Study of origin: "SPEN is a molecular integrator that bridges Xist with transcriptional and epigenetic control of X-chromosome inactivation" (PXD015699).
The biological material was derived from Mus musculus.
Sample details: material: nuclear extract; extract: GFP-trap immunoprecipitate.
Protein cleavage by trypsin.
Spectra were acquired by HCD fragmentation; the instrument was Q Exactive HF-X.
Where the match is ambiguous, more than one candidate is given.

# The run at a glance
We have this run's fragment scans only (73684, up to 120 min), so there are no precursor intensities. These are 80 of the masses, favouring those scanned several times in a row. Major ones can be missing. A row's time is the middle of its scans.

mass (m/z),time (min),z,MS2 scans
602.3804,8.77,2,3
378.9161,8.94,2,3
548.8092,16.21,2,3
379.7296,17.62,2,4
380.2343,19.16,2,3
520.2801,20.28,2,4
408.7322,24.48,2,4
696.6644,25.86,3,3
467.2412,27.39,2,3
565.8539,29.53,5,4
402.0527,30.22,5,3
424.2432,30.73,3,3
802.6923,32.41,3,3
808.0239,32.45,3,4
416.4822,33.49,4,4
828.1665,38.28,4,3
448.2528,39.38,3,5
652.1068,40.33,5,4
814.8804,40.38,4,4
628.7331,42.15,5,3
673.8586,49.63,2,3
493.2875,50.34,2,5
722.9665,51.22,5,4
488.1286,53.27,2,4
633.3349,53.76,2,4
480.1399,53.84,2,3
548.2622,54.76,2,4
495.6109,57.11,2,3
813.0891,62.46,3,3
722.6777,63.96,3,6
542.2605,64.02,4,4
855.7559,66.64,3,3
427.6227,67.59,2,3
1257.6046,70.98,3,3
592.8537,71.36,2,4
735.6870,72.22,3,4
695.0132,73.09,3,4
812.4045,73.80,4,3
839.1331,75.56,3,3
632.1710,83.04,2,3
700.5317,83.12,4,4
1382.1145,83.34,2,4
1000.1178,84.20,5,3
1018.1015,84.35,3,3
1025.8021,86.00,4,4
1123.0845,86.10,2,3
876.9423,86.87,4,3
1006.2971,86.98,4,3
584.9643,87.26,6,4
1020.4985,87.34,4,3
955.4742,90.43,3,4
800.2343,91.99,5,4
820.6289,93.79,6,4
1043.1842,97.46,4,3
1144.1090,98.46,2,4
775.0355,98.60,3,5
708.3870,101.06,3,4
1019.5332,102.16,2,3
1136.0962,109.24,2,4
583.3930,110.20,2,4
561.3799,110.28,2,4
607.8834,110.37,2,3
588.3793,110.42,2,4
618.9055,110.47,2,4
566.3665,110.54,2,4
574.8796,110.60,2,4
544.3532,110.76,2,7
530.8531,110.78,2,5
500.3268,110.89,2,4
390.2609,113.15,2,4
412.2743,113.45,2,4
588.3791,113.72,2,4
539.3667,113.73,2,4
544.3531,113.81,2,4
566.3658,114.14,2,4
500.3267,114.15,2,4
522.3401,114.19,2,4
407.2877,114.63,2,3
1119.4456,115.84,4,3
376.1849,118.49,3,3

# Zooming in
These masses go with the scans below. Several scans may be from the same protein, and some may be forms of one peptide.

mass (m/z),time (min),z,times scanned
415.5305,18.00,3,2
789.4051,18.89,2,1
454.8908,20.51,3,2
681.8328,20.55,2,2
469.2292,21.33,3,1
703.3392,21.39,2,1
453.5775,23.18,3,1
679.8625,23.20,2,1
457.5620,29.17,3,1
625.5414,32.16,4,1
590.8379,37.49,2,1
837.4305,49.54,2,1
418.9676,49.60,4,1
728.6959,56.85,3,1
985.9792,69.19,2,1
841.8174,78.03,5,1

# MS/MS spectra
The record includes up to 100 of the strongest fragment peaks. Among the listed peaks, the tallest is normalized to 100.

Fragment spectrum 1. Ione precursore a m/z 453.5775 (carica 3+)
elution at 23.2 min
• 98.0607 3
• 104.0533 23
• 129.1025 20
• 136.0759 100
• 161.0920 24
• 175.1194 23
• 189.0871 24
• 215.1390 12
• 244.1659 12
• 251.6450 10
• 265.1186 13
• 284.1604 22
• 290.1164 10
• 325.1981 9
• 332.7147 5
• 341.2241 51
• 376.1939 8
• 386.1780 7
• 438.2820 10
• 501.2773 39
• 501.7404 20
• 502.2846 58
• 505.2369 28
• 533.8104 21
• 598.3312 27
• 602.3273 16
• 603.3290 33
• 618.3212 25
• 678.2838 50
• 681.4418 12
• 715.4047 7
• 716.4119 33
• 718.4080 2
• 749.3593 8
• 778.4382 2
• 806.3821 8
Candidates:
1. YENRDPARIPK: 99%
Fragment annotation: 136.0759 -> imm Y; 341.2241 -> y6^2+; 678.2838 -> b5; 598.3312 -> y10^2+; 533.8104 -> y9^2+; 129.1025 -> y1-H2O; 501.7404 -> b8^2+; 265.1186 -> a2; 244.1659 -> y2; 681.4418 -> y6; 438.2820 -> internal PARI; 325.1981 -> internal PAR; 386.1780 -> internal NRD; 332.7147 -> y6-NH3^2+
Probable co-eluting peptide: TGMIESNR/2 at m/z 454.22, with 175.1194 -> y1; 290.1164 -> b3; 376.1939 -> y3; 505.2369 -> y4; 618.3212 -> y5; 749.3593 -> y6; 806.3821 -> y7

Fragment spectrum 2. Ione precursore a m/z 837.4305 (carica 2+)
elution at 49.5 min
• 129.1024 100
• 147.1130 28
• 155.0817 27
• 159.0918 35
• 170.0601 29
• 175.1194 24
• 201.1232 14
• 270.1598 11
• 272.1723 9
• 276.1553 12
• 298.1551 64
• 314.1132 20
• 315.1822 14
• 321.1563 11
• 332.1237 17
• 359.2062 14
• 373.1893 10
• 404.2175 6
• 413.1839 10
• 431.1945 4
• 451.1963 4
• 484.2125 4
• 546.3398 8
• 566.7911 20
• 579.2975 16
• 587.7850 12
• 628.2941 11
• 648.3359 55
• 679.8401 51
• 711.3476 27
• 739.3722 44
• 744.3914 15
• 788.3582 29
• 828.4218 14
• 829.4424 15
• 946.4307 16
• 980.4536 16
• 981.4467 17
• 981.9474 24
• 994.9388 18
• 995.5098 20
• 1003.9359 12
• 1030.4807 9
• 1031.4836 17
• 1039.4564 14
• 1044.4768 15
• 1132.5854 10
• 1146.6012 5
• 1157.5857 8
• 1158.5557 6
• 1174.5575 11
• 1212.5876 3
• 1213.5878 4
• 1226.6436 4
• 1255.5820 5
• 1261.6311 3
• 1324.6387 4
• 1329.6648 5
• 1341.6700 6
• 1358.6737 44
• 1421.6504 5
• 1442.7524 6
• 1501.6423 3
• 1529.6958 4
Candidates:
1. WKPEHSFLPFQEK as its M+1 isotope: 99%
Fragment annotation: 129.1024 -> y1-H2O; 298.1551 -> b2-NH3; 648.3359 -> y5; 679.8401 -> y11^2+; 1358.6737 -> y11; 159.0918 -> imm W; 147.1130 -> y1; 711.3476 -> internal PEHSFL; 566.7911 -> y9^2+; 995.5098 -> y8; 744.3914 -> y6-NH3; 315.1822 -> b2; 828.4218 -> prec-NH3^2+; 276.1553 -> y2; 373.1893 -> internal PFQ; 1132.5854 -> y9; 404.2175 -> y3; 451.1963 -> internal PEHS; 1261.6311 -> y10

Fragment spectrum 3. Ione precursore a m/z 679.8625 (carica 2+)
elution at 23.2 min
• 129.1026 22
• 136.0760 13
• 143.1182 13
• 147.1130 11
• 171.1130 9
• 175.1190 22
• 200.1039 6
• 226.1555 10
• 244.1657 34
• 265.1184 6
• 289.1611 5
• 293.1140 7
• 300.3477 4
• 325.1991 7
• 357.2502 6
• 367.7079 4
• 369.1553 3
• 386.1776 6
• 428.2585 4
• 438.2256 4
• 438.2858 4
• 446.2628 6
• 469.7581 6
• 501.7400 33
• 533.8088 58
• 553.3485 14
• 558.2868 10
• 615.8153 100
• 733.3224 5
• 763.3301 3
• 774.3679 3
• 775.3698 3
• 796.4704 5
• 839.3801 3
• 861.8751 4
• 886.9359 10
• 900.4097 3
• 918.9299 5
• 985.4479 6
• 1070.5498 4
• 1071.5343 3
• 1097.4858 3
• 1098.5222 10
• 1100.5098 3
Same neutral mass as scan 1, at another charge and at about the same time. Shared peaks include scan 1's b8^2+, y2 and y9^2+.
Candidates:
1. YENRDPARIPK: 98%
Fragment annotation: 533.8088 -> y9^2+; 244.1657 -> y2; 501.7400 -> b8^2+; 129.1026 -> y1-H2O; 136.0760 -> imm Y; 147.1130 -> y1; 558.2868 -> b9^2+; 226.1555 -> y2-H2O; 325.1991 -> internal PAR; 293.1140 -> b2; 386.1776 -> internal NRD; 357.2502 -> y3; 265.1184 -> a2; 985.4479 -> b8-NH3; 796.4704 -> y7; 438.2858 -> internal PARI

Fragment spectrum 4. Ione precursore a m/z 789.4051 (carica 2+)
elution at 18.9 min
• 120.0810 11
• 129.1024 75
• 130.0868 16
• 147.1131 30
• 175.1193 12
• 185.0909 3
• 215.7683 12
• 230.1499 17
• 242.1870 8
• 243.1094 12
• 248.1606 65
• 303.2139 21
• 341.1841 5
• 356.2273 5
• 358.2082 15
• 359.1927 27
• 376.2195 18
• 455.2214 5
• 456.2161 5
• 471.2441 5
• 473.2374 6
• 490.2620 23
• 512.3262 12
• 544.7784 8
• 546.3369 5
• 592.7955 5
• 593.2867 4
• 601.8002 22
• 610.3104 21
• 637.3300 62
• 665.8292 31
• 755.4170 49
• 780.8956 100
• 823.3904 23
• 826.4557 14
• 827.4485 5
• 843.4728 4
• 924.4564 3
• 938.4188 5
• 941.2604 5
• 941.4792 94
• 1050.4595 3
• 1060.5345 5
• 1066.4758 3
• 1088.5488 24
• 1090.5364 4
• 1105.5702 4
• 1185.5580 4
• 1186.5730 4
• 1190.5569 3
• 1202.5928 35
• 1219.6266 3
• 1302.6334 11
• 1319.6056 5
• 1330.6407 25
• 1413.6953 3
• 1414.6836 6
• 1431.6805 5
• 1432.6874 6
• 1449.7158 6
Candidates:
1. IKNRQDADFNQTK: 95%
Fragment annotation: 780.8956 -> prec-NH3^2+; 941.4792 -> b8; 129.1024 -> y1-H2O; 248.1606 -> y2; 637.3300 -> y5; 755.4170 -> b6; 1202.5928 -> b10; 665.8292 -> b11^2+; 147.1131 -> y1; 359.1927 -> y3-NH3; 1330.6407 -> b11; 1088.5488 -> b9; 490.2620 -> y4; 823.3904 -> y7; 601.8002 -> b10^2+; 376.2195 -> y3; 230.1499 -> y2-H2O; 130.0868 -> y1-NH3; 358.2082 -> y3-H2O; 826.4557 -> b7; 243.1094 -> internal NQ; 512.3262 -> b4; 120.0810 -> imm F; 242.1870 -> b2; 544.7784 -> b9^2+; 473.2374 -> y4-NH3; 1414.6836 -> b12-NH3; 356.2273 -> b3; 471.2441 -> b8^2+; 1319.6056 -> y11-NH3; 938.4188 -> y8; 592.7955 -> b10-H2O^2+; 593.2867 -> b10-NH3^2+; 1185.5580 -> b10-NH3; 924.4564 -> b8-NH3; 1413.6953 -> b12-H2O; 1066.4758 -> y9

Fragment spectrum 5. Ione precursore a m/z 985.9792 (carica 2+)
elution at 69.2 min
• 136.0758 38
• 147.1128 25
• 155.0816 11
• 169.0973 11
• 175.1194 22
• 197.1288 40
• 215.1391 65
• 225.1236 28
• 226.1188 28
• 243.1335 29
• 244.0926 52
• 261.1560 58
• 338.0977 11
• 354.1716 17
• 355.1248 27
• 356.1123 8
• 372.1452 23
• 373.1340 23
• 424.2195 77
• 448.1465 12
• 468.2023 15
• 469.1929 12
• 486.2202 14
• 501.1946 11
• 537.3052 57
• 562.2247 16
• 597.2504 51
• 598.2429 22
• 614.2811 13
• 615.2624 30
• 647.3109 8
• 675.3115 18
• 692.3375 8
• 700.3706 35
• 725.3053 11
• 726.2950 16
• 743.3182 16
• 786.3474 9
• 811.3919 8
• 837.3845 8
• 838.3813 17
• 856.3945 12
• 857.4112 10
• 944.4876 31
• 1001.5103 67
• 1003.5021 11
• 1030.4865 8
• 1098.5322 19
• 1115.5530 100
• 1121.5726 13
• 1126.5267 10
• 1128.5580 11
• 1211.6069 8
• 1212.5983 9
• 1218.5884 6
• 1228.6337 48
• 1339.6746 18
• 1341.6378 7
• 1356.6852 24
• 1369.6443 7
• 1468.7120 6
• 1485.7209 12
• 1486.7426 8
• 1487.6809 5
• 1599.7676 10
Candidates:
1. EIENEQINGPFYLYNK: 99%
Fragment annotation: 1115.5530 -> y9; 424.2195 -> y3; 1001.5103 -> y8; 215.1391 -> a2; 261.1560 -> y2; 537.3052 -> y4; 244.0926 -> internal EN; 597.2504 -> b5-H2O; 1228.6337 -> y10; 136.0758 -> imm Y; 700.3706 -> y5; 944.4876 -> y7; 615.2624 -> b5; 243.1335 -> b2; 225.1236 -> b2-H2O; 355.1248 -> internal ENE-H2O; 147.1128 -> y1; 1356.6852 -> y11; 373.1340 -> internal ENE; 598.2429 -> b5-NH3; 1098.5322 -> y9-NH3; 1339.6746 -> y11-NH3; 726.2950 -> b6-NH3; 743.3182 -> b6; 486.2202 -> b4; 856.3945 -> b7; 469.1929 -> b4-NH3; 1485.7209 -> y12; 155.0816 -> internal GP; 501.1946 -> internal ENEQ; 725.3053 -> b6-H2O; 1599.7676 -> y13; 1211.6069 -> y10-NH3; 1468.7120 -> y12-NH3

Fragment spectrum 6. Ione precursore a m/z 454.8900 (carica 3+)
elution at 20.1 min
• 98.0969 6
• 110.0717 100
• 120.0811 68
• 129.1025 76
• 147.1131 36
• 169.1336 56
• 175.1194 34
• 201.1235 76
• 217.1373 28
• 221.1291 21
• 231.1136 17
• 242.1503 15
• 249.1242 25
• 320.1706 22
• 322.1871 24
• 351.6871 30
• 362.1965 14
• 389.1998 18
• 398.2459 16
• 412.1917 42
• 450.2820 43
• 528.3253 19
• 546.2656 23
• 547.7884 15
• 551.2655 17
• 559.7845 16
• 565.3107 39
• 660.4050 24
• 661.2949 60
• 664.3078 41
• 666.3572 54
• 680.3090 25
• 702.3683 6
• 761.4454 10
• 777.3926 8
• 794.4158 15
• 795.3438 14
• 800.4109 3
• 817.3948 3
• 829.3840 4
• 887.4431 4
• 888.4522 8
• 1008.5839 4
Candidates:
1. RYPEDHDFRK: 99%
Fragment annotation: 110.0717 -> imm H; 129.1025 -> y1-H2O; 120.0811 -> imm F; 661.2949 -> b5; 450.2820 -> y3; 565.3107 -> y4; 147.1131 -> y1; 351.6871 -> y5^2+; 546.2656 -> b4; 320.1706 -> b2; 702.3683 -> y5; 817.3948 -> y6

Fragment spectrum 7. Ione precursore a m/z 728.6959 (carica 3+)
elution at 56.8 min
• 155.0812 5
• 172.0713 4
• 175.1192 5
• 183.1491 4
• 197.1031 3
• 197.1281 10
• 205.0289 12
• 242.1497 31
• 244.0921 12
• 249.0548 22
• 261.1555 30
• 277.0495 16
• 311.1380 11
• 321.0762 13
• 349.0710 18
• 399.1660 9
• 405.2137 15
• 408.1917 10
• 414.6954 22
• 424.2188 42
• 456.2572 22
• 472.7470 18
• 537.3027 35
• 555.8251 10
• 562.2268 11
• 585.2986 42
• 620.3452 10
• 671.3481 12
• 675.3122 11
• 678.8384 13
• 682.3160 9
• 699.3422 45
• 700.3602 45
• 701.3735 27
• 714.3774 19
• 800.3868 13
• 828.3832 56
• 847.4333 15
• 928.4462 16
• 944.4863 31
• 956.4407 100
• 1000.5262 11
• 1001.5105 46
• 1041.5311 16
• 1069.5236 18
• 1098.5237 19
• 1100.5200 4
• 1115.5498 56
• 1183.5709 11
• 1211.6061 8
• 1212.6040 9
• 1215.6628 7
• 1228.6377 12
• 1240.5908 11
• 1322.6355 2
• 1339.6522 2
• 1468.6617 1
Against scan 5, this peptide measures about 213.12 Da heavier. Recurring here: scan 5's y2, y3, y4, y5, y7, y8, y9 and y10. Moved by the same mass: scan 5's b2 to 456.2572 (b4 here), b4 to 699.3422 (b6 here), b5 to 828.3832 (b7 here), b6 to 956.4407 (b8 here), b7 to 1069.5236 (b9 here).
Candidates:
1. GREIENEQINGPFYLYNK: 99%
Fragment annotation: 956.4407 -> b8; 828.3832 -> b7; 1115.5498 -> y9; 1001.5105 -> y8; 699.3422 -> b6; 700.3602 -> y5; 585.2986 -> b5; 424.2188 -> y3; 537.3027 -> y4; 944.4863 -> y7; 242.1497 -> internal QI; 261.1555 -> y2; 456.2572 -> b4; 414.6954 -> b7^2+; 1098.5237 -> y9-NH3; 472.7470 -> y7^2+; 1069.5236 -> b9; 928.4462 -> a8; 1041.5311 -> a9; 847.4333 -> y6; 800.3868 -> y13^2+; 671.3481 -> a6; 1228.6377 -> y10; 244.0921 -> internal EN; 1183.5709 -> b10; 1240.5908 -> b11; 311.1380 -> internal FY; 408.1917 -> internal PFY; 1212.6040 -> y10-NH3 isotope; 682.3160 -> b6-NH3; 1211.6061 -> y10-NH3; 155.0812 -> internal GP; 172.0713 -> internal NG; 197.1031 -> b2-NH3

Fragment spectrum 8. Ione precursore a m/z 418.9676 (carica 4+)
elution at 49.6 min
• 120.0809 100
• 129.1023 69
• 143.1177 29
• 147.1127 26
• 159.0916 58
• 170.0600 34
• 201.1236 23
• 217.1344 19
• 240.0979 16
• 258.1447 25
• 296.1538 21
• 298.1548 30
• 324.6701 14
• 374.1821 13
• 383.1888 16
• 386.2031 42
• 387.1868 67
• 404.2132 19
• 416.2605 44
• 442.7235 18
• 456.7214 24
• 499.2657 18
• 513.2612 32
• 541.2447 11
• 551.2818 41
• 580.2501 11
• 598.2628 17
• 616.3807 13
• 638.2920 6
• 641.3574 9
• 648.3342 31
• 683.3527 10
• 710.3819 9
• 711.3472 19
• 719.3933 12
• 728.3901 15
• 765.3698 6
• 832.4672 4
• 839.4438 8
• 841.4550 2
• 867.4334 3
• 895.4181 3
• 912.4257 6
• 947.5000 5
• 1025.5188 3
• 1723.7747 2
Candidates:
1. WKPEHSFLPFQEK: 99%
Fragment annotation: 120.0809 -> imm F; 129.1023 -> y1-H2O; 387.1868 -> y3-NH3; 159.0916 -> imm W; 386.2031 -> y3-H2O; 551.2818 -> y4; 513.2612 -> b8^2+; 648.3342 -> y5; 298.1548 -> b2-NH3; 147.1127 -> y1; 258.1447 -> y2-H2O; 456.7214 -> b7^2+; 404.2132 -> y3; 711.3472 -> internal PEHSFL; 598.2628 -> internal PEHSF; 383.1888 -> b6^2+; 324.6701 -> y5^2+; 374.1821 -> b6-H2O^2+; 765.3698 -> b6; 1025.5188 -> b8
Probable co-eluting peptide: LRELESILQR/3 at m/z 419.58, with 416.2605 -> y3; 616.3807 -> y5; 641.3574 -> b5; 728.3901 -> b6

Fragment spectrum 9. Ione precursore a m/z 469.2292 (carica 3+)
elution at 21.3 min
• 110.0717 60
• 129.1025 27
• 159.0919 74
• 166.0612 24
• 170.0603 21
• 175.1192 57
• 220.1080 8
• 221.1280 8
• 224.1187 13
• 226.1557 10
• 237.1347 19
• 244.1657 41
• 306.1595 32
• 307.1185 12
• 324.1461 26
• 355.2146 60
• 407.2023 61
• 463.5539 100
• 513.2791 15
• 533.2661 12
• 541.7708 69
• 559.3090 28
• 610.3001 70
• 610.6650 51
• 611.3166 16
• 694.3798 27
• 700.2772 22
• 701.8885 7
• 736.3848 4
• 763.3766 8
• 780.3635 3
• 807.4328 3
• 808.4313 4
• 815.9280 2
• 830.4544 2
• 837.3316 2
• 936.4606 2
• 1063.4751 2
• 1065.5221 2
Candidates:
1. WHEDELRHQR: 90%
Fragment annotation: 463.5539 -> prec-NH3^3+; 159.0919 -> imm W; 610.3001 -> y9^2+; 541.7708 -> y8^2+; 407.2023 -> y9^3+; 110.0717 -> imm H; 355.2146 -> y5^2+; 175.1192 -> y1; 324.1461 -> b2; 936.4606 -> y7-NH3

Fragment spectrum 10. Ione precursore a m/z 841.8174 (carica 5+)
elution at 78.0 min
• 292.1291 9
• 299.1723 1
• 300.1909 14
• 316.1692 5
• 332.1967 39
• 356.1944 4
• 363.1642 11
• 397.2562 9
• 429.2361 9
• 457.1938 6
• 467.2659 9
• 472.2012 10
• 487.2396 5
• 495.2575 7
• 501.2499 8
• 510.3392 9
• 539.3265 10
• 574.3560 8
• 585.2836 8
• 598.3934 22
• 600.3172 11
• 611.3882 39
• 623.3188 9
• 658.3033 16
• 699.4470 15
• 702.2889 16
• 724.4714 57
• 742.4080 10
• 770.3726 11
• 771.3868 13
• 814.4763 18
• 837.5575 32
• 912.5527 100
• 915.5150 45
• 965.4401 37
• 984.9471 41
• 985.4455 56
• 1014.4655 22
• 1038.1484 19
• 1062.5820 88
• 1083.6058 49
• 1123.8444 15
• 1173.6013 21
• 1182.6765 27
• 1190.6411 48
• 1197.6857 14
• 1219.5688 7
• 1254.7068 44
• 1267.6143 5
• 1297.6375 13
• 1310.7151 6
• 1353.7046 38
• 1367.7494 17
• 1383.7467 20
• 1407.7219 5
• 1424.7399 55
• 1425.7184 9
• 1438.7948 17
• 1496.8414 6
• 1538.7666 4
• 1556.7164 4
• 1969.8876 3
Candidates:
1. TSDNFHPVFQHLDSTQNPENKPTEEFAQEIITLIHK: 60%
2. anything else: 40%
Fragment annotation: 724.4714 -> y6; 985.4455 -> b17^2+ isotope; 984.9471 -> b17^2+; 611.3882 -> y5; 837.5575 -> y7; 702.2889 -> b6; 397.2562 -> y3; 510.3392 -> y4

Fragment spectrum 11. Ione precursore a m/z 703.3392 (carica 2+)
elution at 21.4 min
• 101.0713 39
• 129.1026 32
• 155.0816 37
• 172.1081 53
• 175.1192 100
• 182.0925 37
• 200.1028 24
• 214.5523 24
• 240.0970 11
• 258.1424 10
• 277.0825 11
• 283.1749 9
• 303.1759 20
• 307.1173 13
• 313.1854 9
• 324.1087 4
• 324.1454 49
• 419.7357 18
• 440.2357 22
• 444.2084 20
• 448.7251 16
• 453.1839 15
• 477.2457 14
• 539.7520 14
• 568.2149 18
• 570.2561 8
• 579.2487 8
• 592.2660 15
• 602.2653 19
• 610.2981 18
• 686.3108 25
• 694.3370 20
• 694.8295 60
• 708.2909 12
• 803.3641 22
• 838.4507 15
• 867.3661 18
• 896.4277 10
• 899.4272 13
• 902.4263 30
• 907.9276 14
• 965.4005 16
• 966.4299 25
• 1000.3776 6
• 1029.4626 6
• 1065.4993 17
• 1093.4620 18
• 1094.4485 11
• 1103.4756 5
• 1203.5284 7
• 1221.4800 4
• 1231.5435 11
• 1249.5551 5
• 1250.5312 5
The same neutral mass as scan 9, in a different charge state and at about the same time. The peaks in common include that scan's b2, y1 and y9^2+.
Candidates:
1. WHEDELRHQR: 99%
Fragment annotation: 175.1192 -> y1; 694.8295 -> prec-NH3^2+; 324.1454 -> b2; 101.0713 -> imm Q; 966.4299 -> b7; 440.2357 -> y3; 694.3370 -> prec-H2O^2+; 303.1759 -> y2; 610.2981 -> y9^2+; 568.2149 -> b4; 419.7357 -> y6^2+; 1065.4993 -> y8-NH3; 453.1839 -> b3; 838.4507 -> y6; 477.2457 -> y7^2+; 1231.5435 -> b9

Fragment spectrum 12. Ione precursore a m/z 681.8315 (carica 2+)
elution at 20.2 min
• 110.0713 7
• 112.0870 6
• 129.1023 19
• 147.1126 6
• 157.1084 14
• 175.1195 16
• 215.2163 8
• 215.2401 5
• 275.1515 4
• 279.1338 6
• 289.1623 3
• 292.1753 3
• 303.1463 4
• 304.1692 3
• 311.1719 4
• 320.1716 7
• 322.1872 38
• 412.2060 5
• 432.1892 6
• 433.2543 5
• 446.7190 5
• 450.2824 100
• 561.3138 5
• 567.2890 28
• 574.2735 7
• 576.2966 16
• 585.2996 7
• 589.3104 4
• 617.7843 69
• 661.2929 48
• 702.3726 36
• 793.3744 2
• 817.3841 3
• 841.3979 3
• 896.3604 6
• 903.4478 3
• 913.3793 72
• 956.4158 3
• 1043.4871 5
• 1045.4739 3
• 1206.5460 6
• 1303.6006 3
Same neutral mass as scan 6, in a different charge state and at about the same time. Recurring here: scan 6's b2, b5, y1, y3 and y5.
Candidates:
1. RYPEDHDFRK: 99%
Fragment annotation: 450.2824 -> y3; 913.3793 -> b7; 661.2929 -> b5; 702.3726 -> y5; 129.1023 -> y1-H2O; 110.0713 -> imm H; 320.1716 -> b2; 112.0870 -> imm R-NH3; 1206.5460 -> y9; 896.3604 -> b7-NH3; 147.1126 -> y1; 1043.4871 -> y8; 433.2543 -> y3-NH3; 303.1463 -> b2-NH3; 292.1753 -> a2

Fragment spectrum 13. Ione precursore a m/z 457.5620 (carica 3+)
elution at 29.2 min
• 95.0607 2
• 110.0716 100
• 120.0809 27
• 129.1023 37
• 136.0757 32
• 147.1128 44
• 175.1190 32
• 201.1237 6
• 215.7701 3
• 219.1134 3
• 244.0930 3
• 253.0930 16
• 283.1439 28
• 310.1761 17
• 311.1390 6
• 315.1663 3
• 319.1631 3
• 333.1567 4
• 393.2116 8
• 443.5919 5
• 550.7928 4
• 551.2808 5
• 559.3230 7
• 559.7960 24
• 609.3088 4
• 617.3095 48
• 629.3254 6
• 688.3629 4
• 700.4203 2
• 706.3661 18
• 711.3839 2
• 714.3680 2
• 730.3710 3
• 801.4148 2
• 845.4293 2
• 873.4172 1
Candidates:
1. HDQQRPFTWR: 99%
Fragment annotation: 110.0716 -> imm H; 617.3095 -> y9^2+; 175.1190 -> y1; 120.0809 -> imm F; 559.7960 -> y8^2+; 706.3661 -> y5; 253.0930 -> b2; 551.2808 -> y8-NH3^2+; 609.3088 -> y4; 688.3629 -> y5-H2O; 550.7928 -> y8-H2O^2+; 333.1567 -> b5^2+; 244.0930 -> internal DQ

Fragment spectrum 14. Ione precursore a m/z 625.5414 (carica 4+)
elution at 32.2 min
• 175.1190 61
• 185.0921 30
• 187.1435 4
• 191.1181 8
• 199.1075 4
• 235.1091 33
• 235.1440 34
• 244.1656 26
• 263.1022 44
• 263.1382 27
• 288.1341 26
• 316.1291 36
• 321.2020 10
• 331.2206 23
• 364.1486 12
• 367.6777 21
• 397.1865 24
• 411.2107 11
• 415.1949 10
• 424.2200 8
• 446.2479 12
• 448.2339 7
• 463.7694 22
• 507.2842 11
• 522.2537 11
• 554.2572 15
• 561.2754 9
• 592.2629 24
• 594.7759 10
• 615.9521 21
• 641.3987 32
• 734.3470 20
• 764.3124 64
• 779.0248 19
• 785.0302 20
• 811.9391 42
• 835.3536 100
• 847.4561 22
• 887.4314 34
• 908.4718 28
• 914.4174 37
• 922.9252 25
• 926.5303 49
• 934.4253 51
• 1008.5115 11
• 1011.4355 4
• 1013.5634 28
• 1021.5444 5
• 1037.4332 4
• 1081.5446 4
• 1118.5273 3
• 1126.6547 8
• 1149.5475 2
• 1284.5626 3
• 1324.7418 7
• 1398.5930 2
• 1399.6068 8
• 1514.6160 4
Candidates:
1. FDTYKPHQEYFPGRGDDDRR: 90%
Fragment annotation: 175.1190 -> y1; 263.1022 -> b2; 914.4174 -> y15-NH3^2+; 235.1091 -> a2; 922.9252 -> y15^2+; 331.2206 -> y2; 367.6777 -> b6-H2O^2+; 734.3470 -> b6-H2O; 364.1486 -> b3; 446.2479 -> y3; 522.2537 -> y9^2+; 561.2754 -> y4

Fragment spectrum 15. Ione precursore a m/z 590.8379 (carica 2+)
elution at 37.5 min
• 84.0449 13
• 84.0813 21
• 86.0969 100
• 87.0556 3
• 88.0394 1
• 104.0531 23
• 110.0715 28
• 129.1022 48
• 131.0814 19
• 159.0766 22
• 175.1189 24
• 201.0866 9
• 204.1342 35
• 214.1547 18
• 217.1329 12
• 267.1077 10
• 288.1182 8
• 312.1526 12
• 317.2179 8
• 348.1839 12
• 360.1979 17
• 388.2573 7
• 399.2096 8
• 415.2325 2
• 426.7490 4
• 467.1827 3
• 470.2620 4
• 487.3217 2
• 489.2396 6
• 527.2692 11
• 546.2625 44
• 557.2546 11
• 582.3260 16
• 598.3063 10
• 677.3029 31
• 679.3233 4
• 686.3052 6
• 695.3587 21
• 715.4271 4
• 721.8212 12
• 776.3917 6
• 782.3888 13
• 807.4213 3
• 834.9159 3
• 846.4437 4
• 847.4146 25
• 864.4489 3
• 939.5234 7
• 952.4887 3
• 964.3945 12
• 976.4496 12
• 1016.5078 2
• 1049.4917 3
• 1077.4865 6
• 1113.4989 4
Candidates:
1. QISHDLVAIGK: 99%
Fragment annotation: 86.0969 -> imm L/I; 129.1022 -> y1-H2O; 204.1342 -> y2; 110.0715 -> imm H; 847.4146 -> b8-NH3; 84.0813 -> imm K-NH3; 214.1547 -> a2; 582.3260 -> prec-NH3^2+; 84.0449 -> imm Q-NH3; 312.1526 -> b3-NH3; 317.2179 -> y3; 388.2573 -> y4; 939.5234 -> y9; 776.3917 -> b7-NH3; 715.4271 -> y7; 426.7490 -> y8^2+; 470.2620 -> y9^2+; 846.4437 -> b8-H2O; 864.4489 -> b8; 487.3217 -> y5; 88.0394 -> imm D
Probable co-eluting peptide: ESLAEEHEGLMGEGQR/3 at m/z 591.27, with 175.1189 -> y1; 360.1979 -> y3; 489.2396 -> y4; 546.2625 -> y5; 677.3029 -> y6; 976.4496 -> y9; 1113.4989 -> y10

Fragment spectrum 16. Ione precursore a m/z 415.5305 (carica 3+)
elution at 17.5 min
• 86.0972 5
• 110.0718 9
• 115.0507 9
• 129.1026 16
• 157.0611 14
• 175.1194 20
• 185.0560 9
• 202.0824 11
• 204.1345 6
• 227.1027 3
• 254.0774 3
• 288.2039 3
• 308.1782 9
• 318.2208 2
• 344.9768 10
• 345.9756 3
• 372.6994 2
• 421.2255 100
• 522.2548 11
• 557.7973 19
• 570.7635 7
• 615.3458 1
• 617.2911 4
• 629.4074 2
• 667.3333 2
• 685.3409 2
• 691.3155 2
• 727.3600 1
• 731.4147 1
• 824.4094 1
Candidates:
1. SNSDPEFHRR: 99%
Fragment annotation: 421.2255 -> y6^2+; 175.1194 -> y1; 202.0824 -> b2; 522.2548 -> y8^2+; 185.0560 -> b2-NH3; 110.0718 -> imm H; 308.1782 -> y4^2+; 570.7635 -> y9-NH3^2+; 227.1027 -> internal PE; 667.3333 -> internal PEFHR; 372.6994 -> y5^2+; 727.3600 -> y5-NH3; 615.3458 -> y4; 824.4094 -> y6-NH3

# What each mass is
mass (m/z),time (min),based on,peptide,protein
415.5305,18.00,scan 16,SNSDPEFHRR,Bclaf3
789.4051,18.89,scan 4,IKNRQDADFNQTK,Bclaf3
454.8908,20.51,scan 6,RYPEDHDFRK,Bclaf3
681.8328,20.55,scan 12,RYPEDHDFRK,Bclaf3
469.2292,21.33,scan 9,WHEDELRHQR,Bclaf3
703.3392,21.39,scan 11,WHEDELRHQR,Bclaf3
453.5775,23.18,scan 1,YENRDPARIPK,Bclaf3
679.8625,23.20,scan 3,YENRDPARIPK,Bclaf3
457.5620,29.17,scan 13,HDQQRPFTWR,Bclaf3
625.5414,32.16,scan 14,FDTYKPHQEYFPGRGDDDRR,Bclaf3
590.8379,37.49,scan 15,QISHDLVAIGK,Bclaf3
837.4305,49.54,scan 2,WKPEHSFLPFQEK as its M+1 isotope,Bclaf3
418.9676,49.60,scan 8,WKPEHSFLPFQEK,Bclaf3
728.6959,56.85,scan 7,GREIENEQINGPFYLYNK,Bclaf3
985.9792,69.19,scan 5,EIENEQINGPFYLYNK,Bclaf3
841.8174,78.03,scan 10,TSDNFHPVFQHLDSTQNPENKPTEEFAQEIITLIHK (uncertain),"Bclaf3, if the peptide is right"

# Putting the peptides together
- Scans 1, 2, 3, 4, 5, 6, 7, 8, 9, 11, 12, 13, 14, 15 and 16: 11 peptides of BCLAF1 and THRAP3 family member 3 (Bclaf3, A2AG58). These scans cover residues 41-50, 89-108, 187-196, 222-231, 245-268, 348-365, 449-459 and 515-537 of its 752 residues. Scan 10 may belong here too.